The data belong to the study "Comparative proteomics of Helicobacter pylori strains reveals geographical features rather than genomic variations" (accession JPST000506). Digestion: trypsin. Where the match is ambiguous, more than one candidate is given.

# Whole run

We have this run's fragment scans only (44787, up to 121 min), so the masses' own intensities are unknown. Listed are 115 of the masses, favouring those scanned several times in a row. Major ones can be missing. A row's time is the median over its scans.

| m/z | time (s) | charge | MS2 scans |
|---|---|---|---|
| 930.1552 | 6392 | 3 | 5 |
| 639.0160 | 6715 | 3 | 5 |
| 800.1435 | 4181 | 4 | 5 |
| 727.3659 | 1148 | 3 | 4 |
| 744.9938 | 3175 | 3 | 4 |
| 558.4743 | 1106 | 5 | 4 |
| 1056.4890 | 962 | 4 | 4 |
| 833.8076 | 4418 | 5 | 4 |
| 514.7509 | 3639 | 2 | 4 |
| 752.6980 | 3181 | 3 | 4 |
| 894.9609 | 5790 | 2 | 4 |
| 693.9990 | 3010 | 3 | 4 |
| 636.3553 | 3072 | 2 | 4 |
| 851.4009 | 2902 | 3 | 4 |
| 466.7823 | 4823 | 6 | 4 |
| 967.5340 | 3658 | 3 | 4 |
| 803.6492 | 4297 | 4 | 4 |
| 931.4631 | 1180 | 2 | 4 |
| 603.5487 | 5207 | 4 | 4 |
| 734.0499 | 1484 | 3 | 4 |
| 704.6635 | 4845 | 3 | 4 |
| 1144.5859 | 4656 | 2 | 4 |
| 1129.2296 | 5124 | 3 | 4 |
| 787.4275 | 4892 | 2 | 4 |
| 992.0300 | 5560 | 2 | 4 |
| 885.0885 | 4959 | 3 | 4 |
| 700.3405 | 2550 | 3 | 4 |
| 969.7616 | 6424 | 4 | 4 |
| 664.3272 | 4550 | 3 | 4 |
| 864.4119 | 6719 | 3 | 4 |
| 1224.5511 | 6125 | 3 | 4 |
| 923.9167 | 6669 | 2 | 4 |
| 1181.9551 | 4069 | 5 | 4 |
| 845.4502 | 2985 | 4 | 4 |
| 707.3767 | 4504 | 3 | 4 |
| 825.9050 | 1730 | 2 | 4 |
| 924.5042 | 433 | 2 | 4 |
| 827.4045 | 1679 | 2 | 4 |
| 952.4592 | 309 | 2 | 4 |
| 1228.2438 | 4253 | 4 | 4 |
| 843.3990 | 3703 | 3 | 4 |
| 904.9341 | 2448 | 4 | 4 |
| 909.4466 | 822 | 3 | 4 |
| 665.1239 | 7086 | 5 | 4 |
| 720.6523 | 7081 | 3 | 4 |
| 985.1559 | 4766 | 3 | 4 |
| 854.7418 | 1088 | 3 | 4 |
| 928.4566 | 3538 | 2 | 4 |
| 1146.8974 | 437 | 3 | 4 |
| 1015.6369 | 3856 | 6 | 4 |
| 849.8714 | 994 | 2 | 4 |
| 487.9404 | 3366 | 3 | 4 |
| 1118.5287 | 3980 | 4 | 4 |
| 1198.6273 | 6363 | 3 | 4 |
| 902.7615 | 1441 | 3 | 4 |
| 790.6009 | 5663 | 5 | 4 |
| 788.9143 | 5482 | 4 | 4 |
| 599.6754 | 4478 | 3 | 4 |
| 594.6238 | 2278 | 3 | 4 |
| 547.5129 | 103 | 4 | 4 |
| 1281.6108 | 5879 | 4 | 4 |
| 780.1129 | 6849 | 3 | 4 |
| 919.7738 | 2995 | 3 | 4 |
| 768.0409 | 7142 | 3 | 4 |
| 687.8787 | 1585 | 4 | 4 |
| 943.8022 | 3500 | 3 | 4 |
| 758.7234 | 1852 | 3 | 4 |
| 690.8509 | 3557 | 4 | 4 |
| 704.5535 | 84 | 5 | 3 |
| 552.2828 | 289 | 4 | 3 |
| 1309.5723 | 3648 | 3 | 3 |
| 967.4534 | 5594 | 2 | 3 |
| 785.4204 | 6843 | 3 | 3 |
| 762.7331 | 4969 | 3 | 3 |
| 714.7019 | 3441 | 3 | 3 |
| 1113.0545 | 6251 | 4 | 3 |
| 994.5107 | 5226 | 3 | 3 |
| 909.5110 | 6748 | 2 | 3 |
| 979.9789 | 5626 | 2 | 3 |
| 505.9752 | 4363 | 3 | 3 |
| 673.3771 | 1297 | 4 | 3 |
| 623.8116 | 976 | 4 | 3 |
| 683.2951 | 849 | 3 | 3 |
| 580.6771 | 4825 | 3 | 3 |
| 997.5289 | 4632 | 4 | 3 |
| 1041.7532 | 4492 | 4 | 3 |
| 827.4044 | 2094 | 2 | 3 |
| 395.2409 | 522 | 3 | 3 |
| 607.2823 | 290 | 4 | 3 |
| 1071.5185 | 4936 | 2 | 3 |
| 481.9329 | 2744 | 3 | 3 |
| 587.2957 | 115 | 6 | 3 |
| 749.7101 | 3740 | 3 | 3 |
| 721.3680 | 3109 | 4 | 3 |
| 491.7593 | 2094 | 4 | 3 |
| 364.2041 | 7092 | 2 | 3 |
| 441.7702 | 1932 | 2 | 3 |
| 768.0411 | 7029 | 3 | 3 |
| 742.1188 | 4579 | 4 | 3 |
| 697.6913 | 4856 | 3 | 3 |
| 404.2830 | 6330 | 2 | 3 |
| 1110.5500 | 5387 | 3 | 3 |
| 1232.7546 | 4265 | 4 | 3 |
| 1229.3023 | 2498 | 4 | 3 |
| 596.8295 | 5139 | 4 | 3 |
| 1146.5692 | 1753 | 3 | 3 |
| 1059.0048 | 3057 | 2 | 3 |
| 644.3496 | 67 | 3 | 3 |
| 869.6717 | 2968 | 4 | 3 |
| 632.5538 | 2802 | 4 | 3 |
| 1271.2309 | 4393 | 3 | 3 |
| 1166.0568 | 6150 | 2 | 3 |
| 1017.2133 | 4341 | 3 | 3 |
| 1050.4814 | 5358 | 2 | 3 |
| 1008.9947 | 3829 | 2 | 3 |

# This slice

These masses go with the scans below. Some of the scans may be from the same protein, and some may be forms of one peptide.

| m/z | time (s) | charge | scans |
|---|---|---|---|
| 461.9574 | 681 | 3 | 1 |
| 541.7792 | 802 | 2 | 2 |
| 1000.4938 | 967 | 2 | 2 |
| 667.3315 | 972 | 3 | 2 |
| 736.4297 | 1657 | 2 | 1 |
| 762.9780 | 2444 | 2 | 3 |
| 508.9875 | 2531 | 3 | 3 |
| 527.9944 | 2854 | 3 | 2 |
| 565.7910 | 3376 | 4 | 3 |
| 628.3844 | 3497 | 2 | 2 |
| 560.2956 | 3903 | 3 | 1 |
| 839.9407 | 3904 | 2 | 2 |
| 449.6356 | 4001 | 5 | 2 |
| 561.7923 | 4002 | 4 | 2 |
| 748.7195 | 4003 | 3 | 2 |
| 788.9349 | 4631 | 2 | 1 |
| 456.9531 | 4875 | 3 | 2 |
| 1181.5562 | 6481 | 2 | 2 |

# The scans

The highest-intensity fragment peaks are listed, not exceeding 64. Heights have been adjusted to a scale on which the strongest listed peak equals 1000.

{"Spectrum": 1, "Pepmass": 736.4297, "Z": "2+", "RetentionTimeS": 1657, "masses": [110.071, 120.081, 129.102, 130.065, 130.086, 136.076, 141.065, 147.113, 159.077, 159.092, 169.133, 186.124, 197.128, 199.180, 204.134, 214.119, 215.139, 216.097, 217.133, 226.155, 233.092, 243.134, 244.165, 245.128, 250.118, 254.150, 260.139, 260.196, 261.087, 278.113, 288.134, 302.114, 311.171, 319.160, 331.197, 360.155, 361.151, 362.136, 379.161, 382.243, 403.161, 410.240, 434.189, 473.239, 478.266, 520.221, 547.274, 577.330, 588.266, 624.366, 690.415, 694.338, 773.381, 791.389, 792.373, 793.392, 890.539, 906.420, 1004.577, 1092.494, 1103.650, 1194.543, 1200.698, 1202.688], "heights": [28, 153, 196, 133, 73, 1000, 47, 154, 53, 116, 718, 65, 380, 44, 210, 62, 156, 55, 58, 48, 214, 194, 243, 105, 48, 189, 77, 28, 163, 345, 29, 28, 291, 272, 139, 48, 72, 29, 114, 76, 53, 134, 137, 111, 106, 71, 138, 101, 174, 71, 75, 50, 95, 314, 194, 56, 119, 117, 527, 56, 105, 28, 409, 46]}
Assigned peaks:
120.081  F immonium
129.102  y1-H2O
130.086  y1-NH3
141.065  b2-H2O
147.113  y1
159.077  b2
226.155  y2-H2O
244.165  y2
254.150  b3-H2O
311.171  internal PVN
331.197  y3
410.240  internal PVNV
478.266  y4
577.330  y5
624.366  internal PVNVTL
690.415  y6
890.539  y8
1004.577  y9
1103.650  y10
1200.698  y11
Match: ASIPVNVTLVFSPK
How sure: 99%

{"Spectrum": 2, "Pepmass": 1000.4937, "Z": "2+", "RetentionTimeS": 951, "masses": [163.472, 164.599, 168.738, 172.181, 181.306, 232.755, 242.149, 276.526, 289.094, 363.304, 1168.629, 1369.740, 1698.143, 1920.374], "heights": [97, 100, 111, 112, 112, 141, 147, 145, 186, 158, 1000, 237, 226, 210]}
Assigned peaks:
242.149  b3
289.094  internal C[+57.0215]GA
1168.629  y10
1369.740  y12
Match: GAIC[+57.0215]GATSNPSLFYEAITK
How sure: 60%
Runners-up: anything else [40%]

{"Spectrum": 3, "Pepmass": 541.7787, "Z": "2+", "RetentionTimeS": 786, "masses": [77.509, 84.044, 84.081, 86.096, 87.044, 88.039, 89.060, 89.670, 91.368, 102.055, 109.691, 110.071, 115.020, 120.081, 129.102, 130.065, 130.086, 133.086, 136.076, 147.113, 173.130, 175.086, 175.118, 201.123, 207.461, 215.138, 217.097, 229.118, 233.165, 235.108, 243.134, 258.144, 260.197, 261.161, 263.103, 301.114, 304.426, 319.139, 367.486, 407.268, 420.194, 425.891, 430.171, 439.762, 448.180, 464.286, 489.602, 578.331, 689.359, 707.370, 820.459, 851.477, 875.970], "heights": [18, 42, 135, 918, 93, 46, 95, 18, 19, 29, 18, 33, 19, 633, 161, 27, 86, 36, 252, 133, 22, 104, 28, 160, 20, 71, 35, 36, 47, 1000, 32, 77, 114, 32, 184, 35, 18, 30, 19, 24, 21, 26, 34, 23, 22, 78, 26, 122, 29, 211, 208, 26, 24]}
Assigned peaks:
84.044  E-H2O immonium
84.081  K-NH3 immonium
86.096  L/I immonium
88.039  a1
102.055  E immonium
120.081  F immonium
129.102  y1-H2O
130.086  y1-NH3
147.113  y1
215.138  internal LE-CO
233.165  internal FL-CO
235.108  a2
243.134  internal LE
260.197  y2
261.161  internal FL
263.103  b2
301.114  internal ENG
319.139  internal NGF
407.268  y3
448.180  internal ENGF
464.286  y4
578.331  y5
689.359  y6-H2O
707.370  y6
820.459  y7
Match: DFLENGFLK
How sure: 99%

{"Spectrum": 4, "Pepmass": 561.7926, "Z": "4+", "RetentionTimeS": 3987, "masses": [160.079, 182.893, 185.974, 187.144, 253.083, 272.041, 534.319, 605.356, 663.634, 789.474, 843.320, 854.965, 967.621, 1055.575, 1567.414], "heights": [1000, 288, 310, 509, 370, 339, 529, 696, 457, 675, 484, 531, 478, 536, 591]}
Assigned peaks:
534.319  y4
605.356  y5
789.474  y7
Match: MTDQLHETLDSALALALHHK
How sure: 30%
Runners-up: MTDQLHETLDSAIALALHHK [30%]; anything else [40%]
The I/L forms fit the peaks equally well.

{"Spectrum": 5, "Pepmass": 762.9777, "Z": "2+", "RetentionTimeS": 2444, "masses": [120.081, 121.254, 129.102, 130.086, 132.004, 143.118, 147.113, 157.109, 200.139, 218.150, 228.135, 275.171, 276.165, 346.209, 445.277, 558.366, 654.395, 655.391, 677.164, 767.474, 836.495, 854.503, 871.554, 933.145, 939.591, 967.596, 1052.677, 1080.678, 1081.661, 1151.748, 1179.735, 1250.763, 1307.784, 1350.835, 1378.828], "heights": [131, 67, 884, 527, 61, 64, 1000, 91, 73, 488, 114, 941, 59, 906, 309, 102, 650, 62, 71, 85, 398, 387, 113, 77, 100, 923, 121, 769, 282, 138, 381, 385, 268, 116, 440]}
Assigned peaks:
129.102  y1-H2O
130.086  y1-NH3
147.113  y1
200.139  y2-H2O
218.150  y2
228.135  internal VAG
275.171  y3
346.209  y4
445.277  y5
558.366  y6
654.395  b6
655.391  b6+i
767.474  b7
836.495  b8-H2O
854.503  b8
871.554  y9
939.591  a9
967.596  b9
1052.677  a10
1080.678  b10
1081.661  y11-H2O
1151.748  a11
1179.735  b11
1250.763  b12
1307.784  b13
1350.835  y14-H2O
1378.828  b14
Match: RVVALDLSLLVAGAK
How sure: 99%

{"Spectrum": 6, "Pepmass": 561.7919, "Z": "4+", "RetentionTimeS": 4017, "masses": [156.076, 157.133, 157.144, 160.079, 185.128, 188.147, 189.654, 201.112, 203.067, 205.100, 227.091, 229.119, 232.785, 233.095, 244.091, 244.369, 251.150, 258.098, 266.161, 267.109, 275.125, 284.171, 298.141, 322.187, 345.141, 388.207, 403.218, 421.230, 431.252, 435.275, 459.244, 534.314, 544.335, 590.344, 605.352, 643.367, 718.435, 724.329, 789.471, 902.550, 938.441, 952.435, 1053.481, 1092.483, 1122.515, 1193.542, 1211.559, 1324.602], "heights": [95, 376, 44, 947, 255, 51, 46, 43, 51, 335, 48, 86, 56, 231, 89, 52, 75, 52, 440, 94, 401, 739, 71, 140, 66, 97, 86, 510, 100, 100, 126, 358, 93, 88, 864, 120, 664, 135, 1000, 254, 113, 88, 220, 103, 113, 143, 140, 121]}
Assigned peaks:
157.133  internal AL-CO
185.128  internal AL
203.067  internal DS
205.100  a2
229.119  internal LD
233.095  b2
244.091  internal DQ
251.150  internal LH
266.161  y2-H2O
267.109  internal HE
275.125  internal HH
284.171  y2
322.187  internal ALH
345.141  internal TDQ
388.207  internal LHH
403.218  y3-H2O
421.230  y3
435.275  internal LALH
459.244  internal ALHH
534.314  y4
605.352  y5
718.435  y6
789.471  y7
902.550  y8
Match: MTDQLHETLDSALALALHHK
How sure: 45%
Runners-up: MTDQLHETLDSAIALALHHK [45%]
The I/L forms fit the peaks equally well.

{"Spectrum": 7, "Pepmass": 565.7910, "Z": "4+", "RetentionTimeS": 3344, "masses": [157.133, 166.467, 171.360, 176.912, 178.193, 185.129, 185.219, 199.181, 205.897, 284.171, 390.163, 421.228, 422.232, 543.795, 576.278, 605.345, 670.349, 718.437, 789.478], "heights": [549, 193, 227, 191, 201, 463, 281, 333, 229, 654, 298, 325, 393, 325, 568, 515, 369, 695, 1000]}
Assigned peaks:
157.133  internal AL-CO
185.129  internal AL
284.171  y2
421.228  y3
605.345  y5
718.437  y6
789.478  y7
Match: M[+15.9949]TDQLHETLDSALALALHHK
How sure: 45%
Runners-up: M[+15.9949]TDQLHETLDSAIALALHHK [45%]
The I/L forms fit the peaks equally well.

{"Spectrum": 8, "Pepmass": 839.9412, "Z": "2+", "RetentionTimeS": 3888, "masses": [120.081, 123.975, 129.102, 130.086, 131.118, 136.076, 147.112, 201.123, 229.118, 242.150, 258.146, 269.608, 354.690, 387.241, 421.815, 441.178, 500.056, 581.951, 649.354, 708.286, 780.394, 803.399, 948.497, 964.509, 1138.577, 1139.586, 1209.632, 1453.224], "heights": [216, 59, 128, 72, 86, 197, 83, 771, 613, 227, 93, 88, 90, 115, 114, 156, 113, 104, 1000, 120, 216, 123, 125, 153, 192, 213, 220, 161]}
Assigned peaks:
129.102  y1-H2O
130.086  y1-NH3
136.076  Y immonium
147.112  y1
201.123  a2
229.118  b2
242.150  internal LQ
258.146  y2-H2O
649.354  y5
780.394  y6
964.509  y8
1138.577  y10
1139.586  y10+i
Match: DILQASSALMPLYEK
How sure: 99%

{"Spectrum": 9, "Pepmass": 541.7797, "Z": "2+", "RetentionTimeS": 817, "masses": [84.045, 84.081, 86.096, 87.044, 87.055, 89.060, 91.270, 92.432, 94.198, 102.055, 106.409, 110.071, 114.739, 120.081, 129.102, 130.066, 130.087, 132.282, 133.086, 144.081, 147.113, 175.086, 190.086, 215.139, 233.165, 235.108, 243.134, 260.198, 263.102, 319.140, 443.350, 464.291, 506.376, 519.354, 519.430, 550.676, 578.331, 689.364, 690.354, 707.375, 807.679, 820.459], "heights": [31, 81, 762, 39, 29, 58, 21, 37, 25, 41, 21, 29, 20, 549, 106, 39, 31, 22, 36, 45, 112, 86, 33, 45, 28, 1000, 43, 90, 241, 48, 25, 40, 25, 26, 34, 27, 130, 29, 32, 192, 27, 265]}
Same precursor as scan 3. Shared peaks include that scan's b2, y1, y2, y4, y5, y6 and y7.
Assigned peaks:
84.045  E-H2O immonium
84.081  K-NH3 immonium
86.096  L/I immonium
87.055  N immonium
102.055  E immonium
120.081  F immonium
129.102  y1-H2O
130.087  y1-NH3
147.113  y1
215.139  internal LE-CO
235.108  a2
243.134  internal LE
260.198  y2
263.102  b2
319.140  internal NGF
464.291  y4
578.331  y5
689.364  y6-H2O
690.354  y6-NH3
707.375  y6
820.459  y7
Match: DFLENGFLK
How sure: 99%

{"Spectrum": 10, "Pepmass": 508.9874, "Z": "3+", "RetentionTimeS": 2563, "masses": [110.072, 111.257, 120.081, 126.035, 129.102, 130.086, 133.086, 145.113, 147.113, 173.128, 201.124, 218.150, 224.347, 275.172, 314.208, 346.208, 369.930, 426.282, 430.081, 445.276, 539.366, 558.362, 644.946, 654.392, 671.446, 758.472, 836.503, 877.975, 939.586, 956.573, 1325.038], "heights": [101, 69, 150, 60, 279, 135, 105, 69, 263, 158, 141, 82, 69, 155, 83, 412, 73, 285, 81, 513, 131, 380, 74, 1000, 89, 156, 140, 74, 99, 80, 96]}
The same neutral mass as scan 5, in a different charge state, but 2 min later. Recurring here: that scan's b6, y1, y2, y3, y4, y5 and y6.
Assigned peaks:
120.081  b2-NH3(2+)
129.102  y1-H2O
130.086  y1-NH3
147.113  y1
201.124  y2-NH3
218.150  y2
275.172  y3
314.208  internal LSL
346.208  y4
426.282  b4
445.276  y5
539.366  b5
558.362  y6
654.392  b6
671.446  y7
758.472  y8
836.503  b8-H2O
Match: RVVALDLSLLVAGAK
How sure: 99%

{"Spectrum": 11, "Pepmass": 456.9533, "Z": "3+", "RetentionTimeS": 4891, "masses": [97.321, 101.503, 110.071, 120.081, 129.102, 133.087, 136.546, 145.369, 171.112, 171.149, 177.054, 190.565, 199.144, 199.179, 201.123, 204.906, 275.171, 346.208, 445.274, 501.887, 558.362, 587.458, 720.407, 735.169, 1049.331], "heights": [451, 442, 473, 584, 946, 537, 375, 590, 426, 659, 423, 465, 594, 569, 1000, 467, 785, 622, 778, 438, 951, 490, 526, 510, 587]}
Against scan 10, the neutral mass is about 156.10 Da lighter. Shared peaks include scan 10's y3, y4, y5 and y6.
Assigned peaks:
129.102  y1-H2O
171.149  a2
199.144  b2
201.123  y2-NH3
275.171  y3
346.208  y4
445.274  y5
558.362  y6
Match: VVALDLSLLVAGAK
How sure: 90%

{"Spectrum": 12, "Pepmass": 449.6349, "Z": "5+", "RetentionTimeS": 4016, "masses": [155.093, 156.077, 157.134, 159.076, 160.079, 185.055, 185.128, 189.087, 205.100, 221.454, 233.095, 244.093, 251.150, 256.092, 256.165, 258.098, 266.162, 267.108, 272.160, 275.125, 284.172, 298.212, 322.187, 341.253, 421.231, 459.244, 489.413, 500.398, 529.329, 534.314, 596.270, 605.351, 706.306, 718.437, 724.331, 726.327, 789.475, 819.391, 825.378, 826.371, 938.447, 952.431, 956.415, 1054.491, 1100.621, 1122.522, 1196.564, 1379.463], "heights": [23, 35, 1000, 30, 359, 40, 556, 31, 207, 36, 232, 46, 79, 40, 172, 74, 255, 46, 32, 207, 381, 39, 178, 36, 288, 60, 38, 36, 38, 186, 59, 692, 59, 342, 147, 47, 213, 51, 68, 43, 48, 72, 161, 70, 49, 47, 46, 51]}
Assigned peaks:
205.100  a2
233.095  b2
256.165  internal ALA
266.162  y2-H2O
272.160  internal SAL
284.172  y2
298.212  internal LAL
322.187  internal ALH
421.231  y3
459.244  internal ALHH
534.314  y4
605.351  y5
718.437  y6
726.327  b6
789.475  y7
956.415  b8
Match: MTDQLHETLDSALALALHHK
How sure: 45%
Runners-up: MTDQLHETLDSAIALALHHK [45%]
The I/L forms fit the peaks equally well.

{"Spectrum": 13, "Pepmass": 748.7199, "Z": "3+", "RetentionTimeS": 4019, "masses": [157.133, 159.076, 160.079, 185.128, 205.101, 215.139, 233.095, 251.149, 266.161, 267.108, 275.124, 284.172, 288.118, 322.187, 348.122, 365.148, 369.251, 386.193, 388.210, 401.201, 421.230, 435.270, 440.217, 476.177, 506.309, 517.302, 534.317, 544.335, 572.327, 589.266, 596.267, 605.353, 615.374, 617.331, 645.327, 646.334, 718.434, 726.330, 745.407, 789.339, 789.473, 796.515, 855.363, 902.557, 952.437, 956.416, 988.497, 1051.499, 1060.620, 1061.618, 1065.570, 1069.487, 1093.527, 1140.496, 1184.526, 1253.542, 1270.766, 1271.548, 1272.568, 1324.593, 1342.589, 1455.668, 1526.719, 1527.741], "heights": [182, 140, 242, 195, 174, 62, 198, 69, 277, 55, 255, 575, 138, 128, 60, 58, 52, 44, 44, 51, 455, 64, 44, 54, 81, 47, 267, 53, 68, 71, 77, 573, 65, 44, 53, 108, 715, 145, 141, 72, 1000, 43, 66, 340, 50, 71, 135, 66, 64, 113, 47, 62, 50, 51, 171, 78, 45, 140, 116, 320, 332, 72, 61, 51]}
Assigned peaks:
157.133  internal AL-CO
159.076  internal SA
185.128  internal AL
205.101  a2
215.139  internal TL
233.095  b2
251.149  internal LH
266.161  y2-H2O
267.108  internal HE
275.124  internal HH
284.172  y2
322.187  internal ALH
348.122  b3
369.251  internal ALAL
388.210  internal LHH
421.230  y3
435.270  internal LALH
476.177  b4
534.317  y4
589.266  b5
605.353  y5
718.434  y6
726.330  b6
789.473  y7
855.363  b7
902.557  y8
956.416  b8
1051.499  b9-H2O
1060.620  y10
1069.487  b9
1184.526  b10
1253.542  b11-H2O
1271.548  b11
1272.568  b11+i
1324.593  b12-H2O
1342.589  b12
1455.668  b13
1526.719  b14
1527.741  b14+i
Match: MTDQLHETLDSALALALHHK
How sure: 50%
Runners-up: MTDQLHETLDSAIALALHHK [50%]
The I/L forms fit the peaks equally well.

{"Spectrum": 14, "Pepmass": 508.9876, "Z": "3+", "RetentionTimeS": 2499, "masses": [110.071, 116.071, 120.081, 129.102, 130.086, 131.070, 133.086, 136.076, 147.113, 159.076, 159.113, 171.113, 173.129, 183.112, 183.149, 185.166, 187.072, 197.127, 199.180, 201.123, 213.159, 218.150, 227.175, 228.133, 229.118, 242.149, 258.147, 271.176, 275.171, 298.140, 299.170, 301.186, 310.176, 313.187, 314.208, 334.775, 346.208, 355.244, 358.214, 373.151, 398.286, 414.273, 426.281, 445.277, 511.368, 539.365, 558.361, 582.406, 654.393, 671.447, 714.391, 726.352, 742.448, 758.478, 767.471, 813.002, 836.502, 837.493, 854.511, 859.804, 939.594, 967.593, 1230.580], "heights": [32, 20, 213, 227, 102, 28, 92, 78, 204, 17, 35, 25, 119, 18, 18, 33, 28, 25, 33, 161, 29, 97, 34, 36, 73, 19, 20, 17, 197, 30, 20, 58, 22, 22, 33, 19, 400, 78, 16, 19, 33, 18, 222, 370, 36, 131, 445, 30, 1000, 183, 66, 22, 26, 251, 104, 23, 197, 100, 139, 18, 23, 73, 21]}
The same neutral mass as scan 5, at another charge. The peaks in common include scan 5's b8, b9, y1, y2, y3, y4, y5 and y6.
Assigned peaks:
120.081  b2-NH3(2+)
129.102  y1-H2O
130.086  y1-NH3
147.113  y1
171.113  internal VA
185.166  internal LV-CO
199.180  internal LL-CO
201.123  y2-NH3
213.159  internal LV
218.150  y2
227.175  internal LL
228.133  internal VAG
229.118  internal LD
258.147  y3-NH3
275.171  y3
299.170  internal VAGA
314.208  internal LSL
346.208  y4
355.244  b3
398.286  a4
426.281  b4
445.277  y5
511.368  a5
539.365  b5
558.361  y6
654.393  b6
671.447  y7
758.478  y8
767.471  b7
836.502  b8-H2O
837.493  b8-H2O+i
854.511  b8
939.594  a9
967.593  b9
Match: RVVALDLSLLVAGAK
How sure: 99%

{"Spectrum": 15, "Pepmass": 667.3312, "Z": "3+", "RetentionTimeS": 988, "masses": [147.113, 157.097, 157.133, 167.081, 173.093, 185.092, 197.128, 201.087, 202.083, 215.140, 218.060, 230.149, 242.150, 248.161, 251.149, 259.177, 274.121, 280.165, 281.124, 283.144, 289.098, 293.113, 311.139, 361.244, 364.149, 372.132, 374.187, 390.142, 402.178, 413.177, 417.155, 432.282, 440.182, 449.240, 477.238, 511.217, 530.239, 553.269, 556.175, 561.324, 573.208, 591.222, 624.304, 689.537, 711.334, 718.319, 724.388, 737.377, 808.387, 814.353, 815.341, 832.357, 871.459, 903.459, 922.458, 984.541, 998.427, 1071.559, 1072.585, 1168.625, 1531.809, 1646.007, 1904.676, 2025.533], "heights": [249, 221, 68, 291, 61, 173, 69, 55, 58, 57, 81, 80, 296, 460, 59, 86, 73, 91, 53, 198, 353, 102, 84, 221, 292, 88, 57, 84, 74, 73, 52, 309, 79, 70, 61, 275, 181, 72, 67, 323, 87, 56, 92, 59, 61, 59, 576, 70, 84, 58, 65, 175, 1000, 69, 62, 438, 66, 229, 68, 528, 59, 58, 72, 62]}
Assigned peaks:
147.113  y1
157.097  internal PS-CO
167.081  internal PS-H2O
173.093  internal AT
185.092  internal PS
197.128  internal IT-H2O
201.087  internal EA
202.083  internal SN
215.140  internal IT
218.060  internal C[+57.0215]G
230.149  y2-H2O
242.150  b3
248.161  y2
274.121  internal IC[+57.0215]
283.144  internal FY-CO
289.098  internal C[+57.0215]GA
293.113  internal YE
311.139  internal FY
361.244  y3
364.149  internal YEA
374.187  a4
390.142  internal C[+57.0215]GAT
402.178  b4
432.282  y4
440.182  internal FYE
477.238  internal YEAI
511.217  internal FYEA
530.239  b6
553.269  internal LFYE
561.324  y5
718.319  b8
724.388  y6
814.353  b9-H2O
815.341  b9-NH3
832.357  b9
871.459  y7
984.541  y8
1168.625  y10
Match: GAIC[+57.0215]GATSNPSLFYEAITK
How sure: 99%

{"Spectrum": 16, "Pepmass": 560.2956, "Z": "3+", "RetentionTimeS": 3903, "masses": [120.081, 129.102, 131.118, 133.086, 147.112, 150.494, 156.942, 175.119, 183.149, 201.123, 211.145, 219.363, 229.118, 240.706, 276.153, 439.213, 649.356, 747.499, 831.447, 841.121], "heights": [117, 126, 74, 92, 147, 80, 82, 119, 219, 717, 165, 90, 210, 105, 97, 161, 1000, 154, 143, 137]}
Same neutral mass as scan 8, in a different charge state and at about the same time. Recurring here: that scan's b2, y1 and y5.
Assigned peaks:
129.102  y1-H2O
147.112  y1
183.149  internal PL-CO
201.123  a2
211.145  internal PL
229.118  b2
276.153  y2
439.213  y3
649.356  y5
Match: DILQASSALMPLYEK
How sure: 90%

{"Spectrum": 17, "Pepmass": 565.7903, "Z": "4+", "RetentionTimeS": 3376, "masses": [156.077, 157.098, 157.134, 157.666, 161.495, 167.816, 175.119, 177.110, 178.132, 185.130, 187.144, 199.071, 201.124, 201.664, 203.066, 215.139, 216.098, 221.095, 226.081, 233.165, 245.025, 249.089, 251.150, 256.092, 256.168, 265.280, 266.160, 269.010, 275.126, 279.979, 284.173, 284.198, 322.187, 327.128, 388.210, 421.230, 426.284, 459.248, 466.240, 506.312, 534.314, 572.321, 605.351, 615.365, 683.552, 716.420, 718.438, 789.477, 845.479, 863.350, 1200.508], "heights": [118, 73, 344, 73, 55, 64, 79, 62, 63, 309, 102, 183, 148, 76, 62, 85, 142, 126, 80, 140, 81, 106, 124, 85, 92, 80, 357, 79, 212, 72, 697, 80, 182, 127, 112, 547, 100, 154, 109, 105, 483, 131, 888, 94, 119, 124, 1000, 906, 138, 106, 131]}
Assigned peaks:
157.134  internal AL-CO
185.130  internal AL
187.144  internal TL-CO
203.066  internal DS
215.139  internal TL
221.095  a2
249.089  b2
251.150  internal LH
256.168  internal ALA
266.160  y2-H2O
275.126  internal HH
284.173  y2
322.187  internal ALH
388.210  internal LHH
421.230  y3
459.248  internal ALHH
534.314  y4
605.351  y5
718.438  y6
789.477  y7
1200.508  b10
Match: M[+15.9949]TDQLHETLDSALALALHHK
How sure: 45%
Runners-up: M[+15.9949]TDQLHETLDSAIALALHHK [45%]
The I/L forms fit the peaks equally well.

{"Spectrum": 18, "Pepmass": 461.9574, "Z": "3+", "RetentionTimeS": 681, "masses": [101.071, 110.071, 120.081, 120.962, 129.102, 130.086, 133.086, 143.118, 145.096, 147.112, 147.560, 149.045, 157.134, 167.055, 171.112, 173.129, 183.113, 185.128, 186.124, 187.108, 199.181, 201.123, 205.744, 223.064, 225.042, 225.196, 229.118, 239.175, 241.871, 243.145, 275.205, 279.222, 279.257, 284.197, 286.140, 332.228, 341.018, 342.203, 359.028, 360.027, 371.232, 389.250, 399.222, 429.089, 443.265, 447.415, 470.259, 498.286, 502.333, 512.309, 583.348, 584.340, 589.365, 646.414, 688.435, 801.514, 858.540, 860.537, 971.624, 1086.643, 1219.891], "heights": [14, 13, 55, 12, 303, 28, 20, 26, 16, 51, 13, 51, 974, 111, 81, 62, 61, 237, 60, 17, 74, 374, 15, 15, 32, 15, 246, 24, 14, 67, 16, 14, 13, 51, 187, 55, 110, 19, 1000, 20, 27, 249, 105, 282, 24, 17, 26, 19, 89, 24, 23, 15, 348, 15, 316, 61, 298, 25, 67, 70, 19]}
Assigned peaks:
129.102  y1-H2O
130.086  y1-NH3
143.118  internal LG-CO
147.112  y1
157.134  a2
171.112  internal LG
173.129  internal SI-CO
183.113  internal SI-H2O
185.128  b2
186.124  internal GK
187.108  internal VS
201.123  internal SI
229.118  internal ID
243.145  internal GGK
275.205  y2
284.197  internal LGL
286.140  internal DLG
332.228  y3
342.203  internal LID
389.250  y4
399.222  internal IDLG
502.333  y5
583.348  b6
589.365  y6
688.435  y7
801.514  y8
858.540  y9
971.624  y10
1086.643  y11
Match: ALIDLGLVSIGGKK
How sure: 99%

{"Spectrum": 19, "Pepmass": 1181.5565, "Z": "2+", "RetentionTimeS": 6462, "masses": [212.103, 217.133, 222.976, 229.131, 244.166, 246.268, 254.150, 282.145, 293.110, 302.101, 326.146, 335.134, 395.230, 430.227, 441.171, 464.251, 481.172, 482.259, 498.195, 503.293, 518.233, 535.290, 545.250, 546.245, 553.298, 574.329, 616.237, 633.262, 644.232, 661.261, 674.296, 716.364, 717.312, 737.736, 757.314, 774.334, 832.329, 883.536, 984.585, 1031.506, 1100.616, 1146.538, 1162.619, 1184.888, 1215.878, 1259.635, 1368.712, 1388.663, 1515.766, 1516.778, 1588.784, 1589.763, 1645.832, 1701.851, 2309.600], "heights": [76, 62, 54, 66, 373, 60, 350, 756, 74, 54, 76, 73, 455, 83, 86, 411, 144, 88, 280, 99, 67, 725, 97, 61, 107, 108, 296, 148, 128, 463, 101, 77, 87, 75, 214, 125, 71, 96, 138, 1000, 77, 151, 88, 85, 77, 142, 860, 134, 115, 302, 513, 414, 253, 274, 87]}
Assigned peaks:
244.166  y2
302.101  internal DDA
326.146  internal PNN
335.134  internal NGY
430.227  y4
441.171  b4
481.172  b5-NH3
498.195  b5
545.250  y5
546.245  y5+i
633.262  a6
644.232  b6-NH3
661.261  b6
674.296  y6
717.312  internal PFLEDD
757.314  b7-NH3
774.334  b7
1031.506  y9
1146.538  y10
1259.635  y11
1388.663  y12
1588.784  y14
1589.763  y14+i
1701.851  y15
Match: DPNNGYISLEIDPFLEDDAPK
How sure: 99%

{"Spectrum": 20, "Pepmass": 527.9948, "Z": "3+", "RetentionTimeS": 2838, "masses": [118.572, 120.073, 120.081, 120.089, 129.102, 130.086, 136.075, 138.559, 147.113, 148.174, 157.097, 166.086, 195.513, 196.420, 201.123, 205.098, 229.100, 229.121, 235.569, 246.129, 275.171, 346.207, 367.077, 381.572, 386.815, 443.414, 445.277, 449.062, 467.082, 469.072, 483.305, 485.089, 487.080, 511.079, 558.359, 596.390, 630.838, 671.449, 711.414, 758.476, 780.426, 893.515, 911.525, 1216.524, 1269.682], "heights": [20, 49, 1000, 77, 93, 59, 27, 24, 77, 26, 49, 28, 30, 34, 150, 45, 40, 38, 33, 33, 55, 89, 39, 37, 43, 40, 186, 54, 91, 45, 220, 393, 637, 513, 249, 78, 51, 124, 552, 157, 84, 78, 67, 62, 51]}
Compared with scan 14, the neutral mass is about 57.02 Da heavier. Recurring here: that scan's y1, y3, y4, y5, y6, y7 and y8. Moved by the same mass: scan 14's b4 to 483.305, b5 to 596.390, b6 to 711.414, b8 to 911.525.
Assigned peaks:
129.102  y1-H2O
130.086  y1-NH3
147.113  y1
201.123  y2-NH3
275.171  y3
346.207  y4
445.277  y5
483.305  b4
558.359  y6
596.390  b5
671.449  y7
711.414  b6
758.476  y8
893.515  b8-H2O
911.525  b8
Match: [+57.0215]-RVVALDLSLLVAGAK
How sure: 65%
Runners-up: anything else [35%]

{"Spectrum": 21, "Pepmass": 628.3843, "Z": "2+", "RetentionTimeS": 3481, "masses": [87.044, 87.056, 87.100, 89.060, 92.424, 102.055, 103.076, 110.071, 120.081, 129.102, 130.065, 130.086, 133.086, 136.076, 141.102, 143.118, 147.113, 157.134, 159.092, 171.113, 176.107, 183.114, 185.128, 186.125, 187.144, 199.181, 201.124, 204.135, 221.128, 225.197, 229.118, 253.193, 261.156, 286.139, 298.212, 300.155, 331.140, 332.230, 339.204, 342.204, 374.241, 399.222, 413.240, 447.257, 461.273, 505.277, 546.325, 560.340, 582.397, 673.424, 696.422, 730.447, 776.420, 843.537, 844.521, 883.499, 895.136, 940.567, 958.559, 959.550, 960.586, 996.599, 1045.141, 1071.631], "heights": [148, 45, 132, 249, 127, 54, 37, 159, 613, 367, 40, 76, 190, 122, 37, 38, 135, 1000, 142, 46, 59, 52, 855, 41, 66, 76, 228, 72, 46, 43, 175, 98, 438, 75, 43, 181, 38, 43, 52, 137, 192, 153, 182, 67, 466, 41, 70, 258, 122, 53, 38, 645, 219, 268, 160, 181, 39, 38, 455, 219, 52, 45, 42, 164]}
Against scan 18, the neutral mass is about 128.10 Da lighter. Shared peaks include that scan's b2 and y1. Moved by the same mass: scan 18's y3 to 204.135 (y2 here), y4 to 261.156 (y3 here), y5 to 374.241 (y4 here), y6 to 461.273 (y5 here), y7 to 560.340 (y6 here).
Assigned peaks:
129.102  y1-H2O
130.086  y1-NH3
143.118  internal LG-CO
147.113  y1
157.134  a2
171.113  internal LG
183.114  internal SI-H2O
185.128  b2
186.125  y2-H2O
201.124  internal SI
204.135  y2
229.118  internal ID
261.156  y3
286.139  internal DLG
298.212  b3
342.204  internal LID
374.241  y4
399.222  internal IDLG
413.240  b4
461.273  y5
560.340  y6
673.424  y7
696.422  b7
730.447  y8
843.537  y9
958.559  y10
959.550  y10+i
1071.631  y11
Match: ALIDLGLVSIGGK
How sure: 99%

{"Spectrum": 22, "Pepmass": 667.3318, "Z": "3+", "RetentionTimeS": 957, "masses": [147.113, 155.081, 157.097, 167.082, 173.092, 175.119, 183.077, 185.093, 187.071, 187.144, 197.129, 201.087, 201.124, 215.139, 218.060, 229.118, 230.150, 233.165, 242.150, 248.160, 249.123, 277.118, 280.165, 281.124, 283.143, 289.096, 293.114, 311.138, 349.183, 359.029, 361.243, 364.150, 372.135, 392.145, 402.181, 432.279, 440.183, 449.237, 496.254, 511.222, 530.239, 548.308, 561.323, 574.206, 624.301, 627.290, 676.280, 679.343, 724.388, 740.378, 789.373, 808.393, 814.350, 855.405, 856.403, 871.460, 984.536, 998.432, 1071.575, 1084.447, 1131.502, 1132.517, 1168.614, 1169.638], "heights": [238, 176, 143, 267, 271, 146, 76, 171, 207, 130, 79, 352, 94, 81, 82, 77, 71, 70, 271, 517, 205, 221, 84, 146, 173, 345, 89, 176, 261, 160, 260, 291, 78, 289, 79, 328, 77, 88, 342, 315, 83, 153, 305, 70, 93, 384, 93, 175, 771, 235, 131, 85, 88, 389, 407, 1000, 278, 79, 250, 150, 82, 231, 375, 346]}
Same precursor as scan 15. Shared peaks include scan 15's y2, y3, y4, y5, y6, y7, y8 and y10.
Assigned peaks:
147.113  y1
230.150  y2-H2O
242.150  b3
248.160  y2
289.096  internal C[+57.0215]GA
361.243  y3
364.150  internal YEA
402.181  b4
432.279  y4
440.183  internal FYE
511.222  internal FYEA
530.239  b6
561.323  y5
724.388  y6
814.350  b9-H2O
871.460  y7
984.536  y8
998.432  b11-H2O
1071.575  y9
1168.614  y10
Match: GAIC[+57.0215]GATSNPSLFYEAITK
How sure: 99%

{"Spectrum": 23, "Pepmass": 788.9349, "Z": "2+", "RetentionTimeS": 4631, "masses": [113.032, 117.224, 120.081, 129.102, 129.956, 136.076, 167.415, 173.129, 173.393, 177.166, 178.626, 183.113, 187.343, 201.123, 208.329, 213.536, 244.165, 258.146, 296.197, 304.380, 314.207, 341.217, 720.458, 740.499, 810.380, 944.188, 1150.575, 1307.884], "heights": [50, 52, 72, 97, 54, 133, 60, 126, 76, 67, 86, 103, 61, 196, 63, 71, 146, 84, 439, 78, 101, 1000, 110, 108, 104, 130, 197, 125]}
Assigned peaks:
120.081  F immonium
129.102  y1-H2O
136.076  Y immonium
173.129  a2
183.113  b2-H2O
201.123  b2
244.165  y2
296.197  b3-H2O
314.207  b3
341.217  y3
1150.575  y10
Match: ISLLGYEFEAIPPK
How sure: 90%

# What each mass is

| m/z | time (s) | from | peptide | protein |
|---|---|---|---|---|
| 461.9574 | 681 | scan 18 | ALIDLGLVSIGGKK | RNA pseudouridylate synthase (A0A438PS74) |
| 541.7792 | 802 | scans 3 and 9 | DFLENGFLK | tal |
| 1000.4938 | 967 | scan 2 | GAIC[+57.0215]GATSNPSLFYEAITK (uncertain) | a variant or close relative of tal, if the peptide is right |
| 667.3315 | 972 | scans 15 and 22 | GAIC[+57.0215]GATSNPSLFYEAITK | a variant or close relative of tal |
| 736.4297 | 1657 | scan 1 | ASIPVNVTLVFSPK | tal |
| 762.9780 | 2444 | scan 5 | RVVALDLSLLVAGAK | Chaperone protein ClpB (A0ABD7CAX2) |
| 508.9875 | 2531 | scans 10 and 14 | RVVALDLSLLVAGAK | Chaperone protein ClpB (A0ABD7CAX2) |
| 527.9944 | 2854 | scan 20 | [+57.0215]-RVVALDLSLLVAGAK (uncertain) | Chaperone protein ClpB (A0ABD7CAX2), if the peptide is right |
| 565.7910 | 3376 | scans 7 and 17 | M[+15.9949]TDQLHETLDSALALALHHK (I or L uncertain) | Chaperone protein ClpB (A0ABD7CAX2) |
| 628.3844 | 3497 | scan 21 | ALIDLGLVSIGGK | RNA pseudouridylate synthase (A0A438PS74) |
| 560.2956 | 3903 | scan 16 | DILQASSALMPLYEK | tal |
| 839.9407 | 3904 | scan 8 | DILQASSALMPLYEK | tal |
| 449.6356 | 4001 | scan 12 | MTDQLHETLDSALALALHHK (I or L uncertain) | Chaperone protein ClpB (A0ABD7CAX2) |
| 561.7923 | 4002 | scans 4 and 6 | MTDQLHETLDSALALALHHK (I or L uncertain) | Chaperone protein ClpB (A0ABD7CAX2) |
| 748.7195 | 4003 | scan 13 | MTDQLHETLDSALALALHHK (I or L uncertain) | Chaperone protein ClpB (A0ABD7CAX2) |
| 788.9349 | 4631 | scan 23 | ISLLGYEFEAIPPK | a variant or close relative of RNA pseudouridylate synthase (A0A438PS74) |
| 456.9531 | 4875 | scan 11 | VVALDLSLLVAGAK | Chaperone protein ClpB (A0ABD7CAX2) |
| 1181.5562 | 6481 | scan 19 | DPNNGYISLEIDPFLEDDAPK | tal |

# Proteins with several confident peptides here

- Scans 1, 3, 8, 9, 15, 16, 19 and 22: 5 peptides of Transaldolase (tal, A0A7K1NZK3) or of its close relatives. Scan 2 may belong here too.
- Scans 5, 6, 7, 10, 11, 12, 13, 14 and 17: 3 peptides of Chaperone protein ClpB (HGK51_01360, A0ABD7CAX2). These scans cover residues 7-26 and 234-248 of its 856 residues. Scans 4 and 20 may belong here too.
- Scans 18, 21 and 23: 3 peptides of RNA pseudouridylate synthase (ECC12_05500, A0A438PS74) or of its close relatives.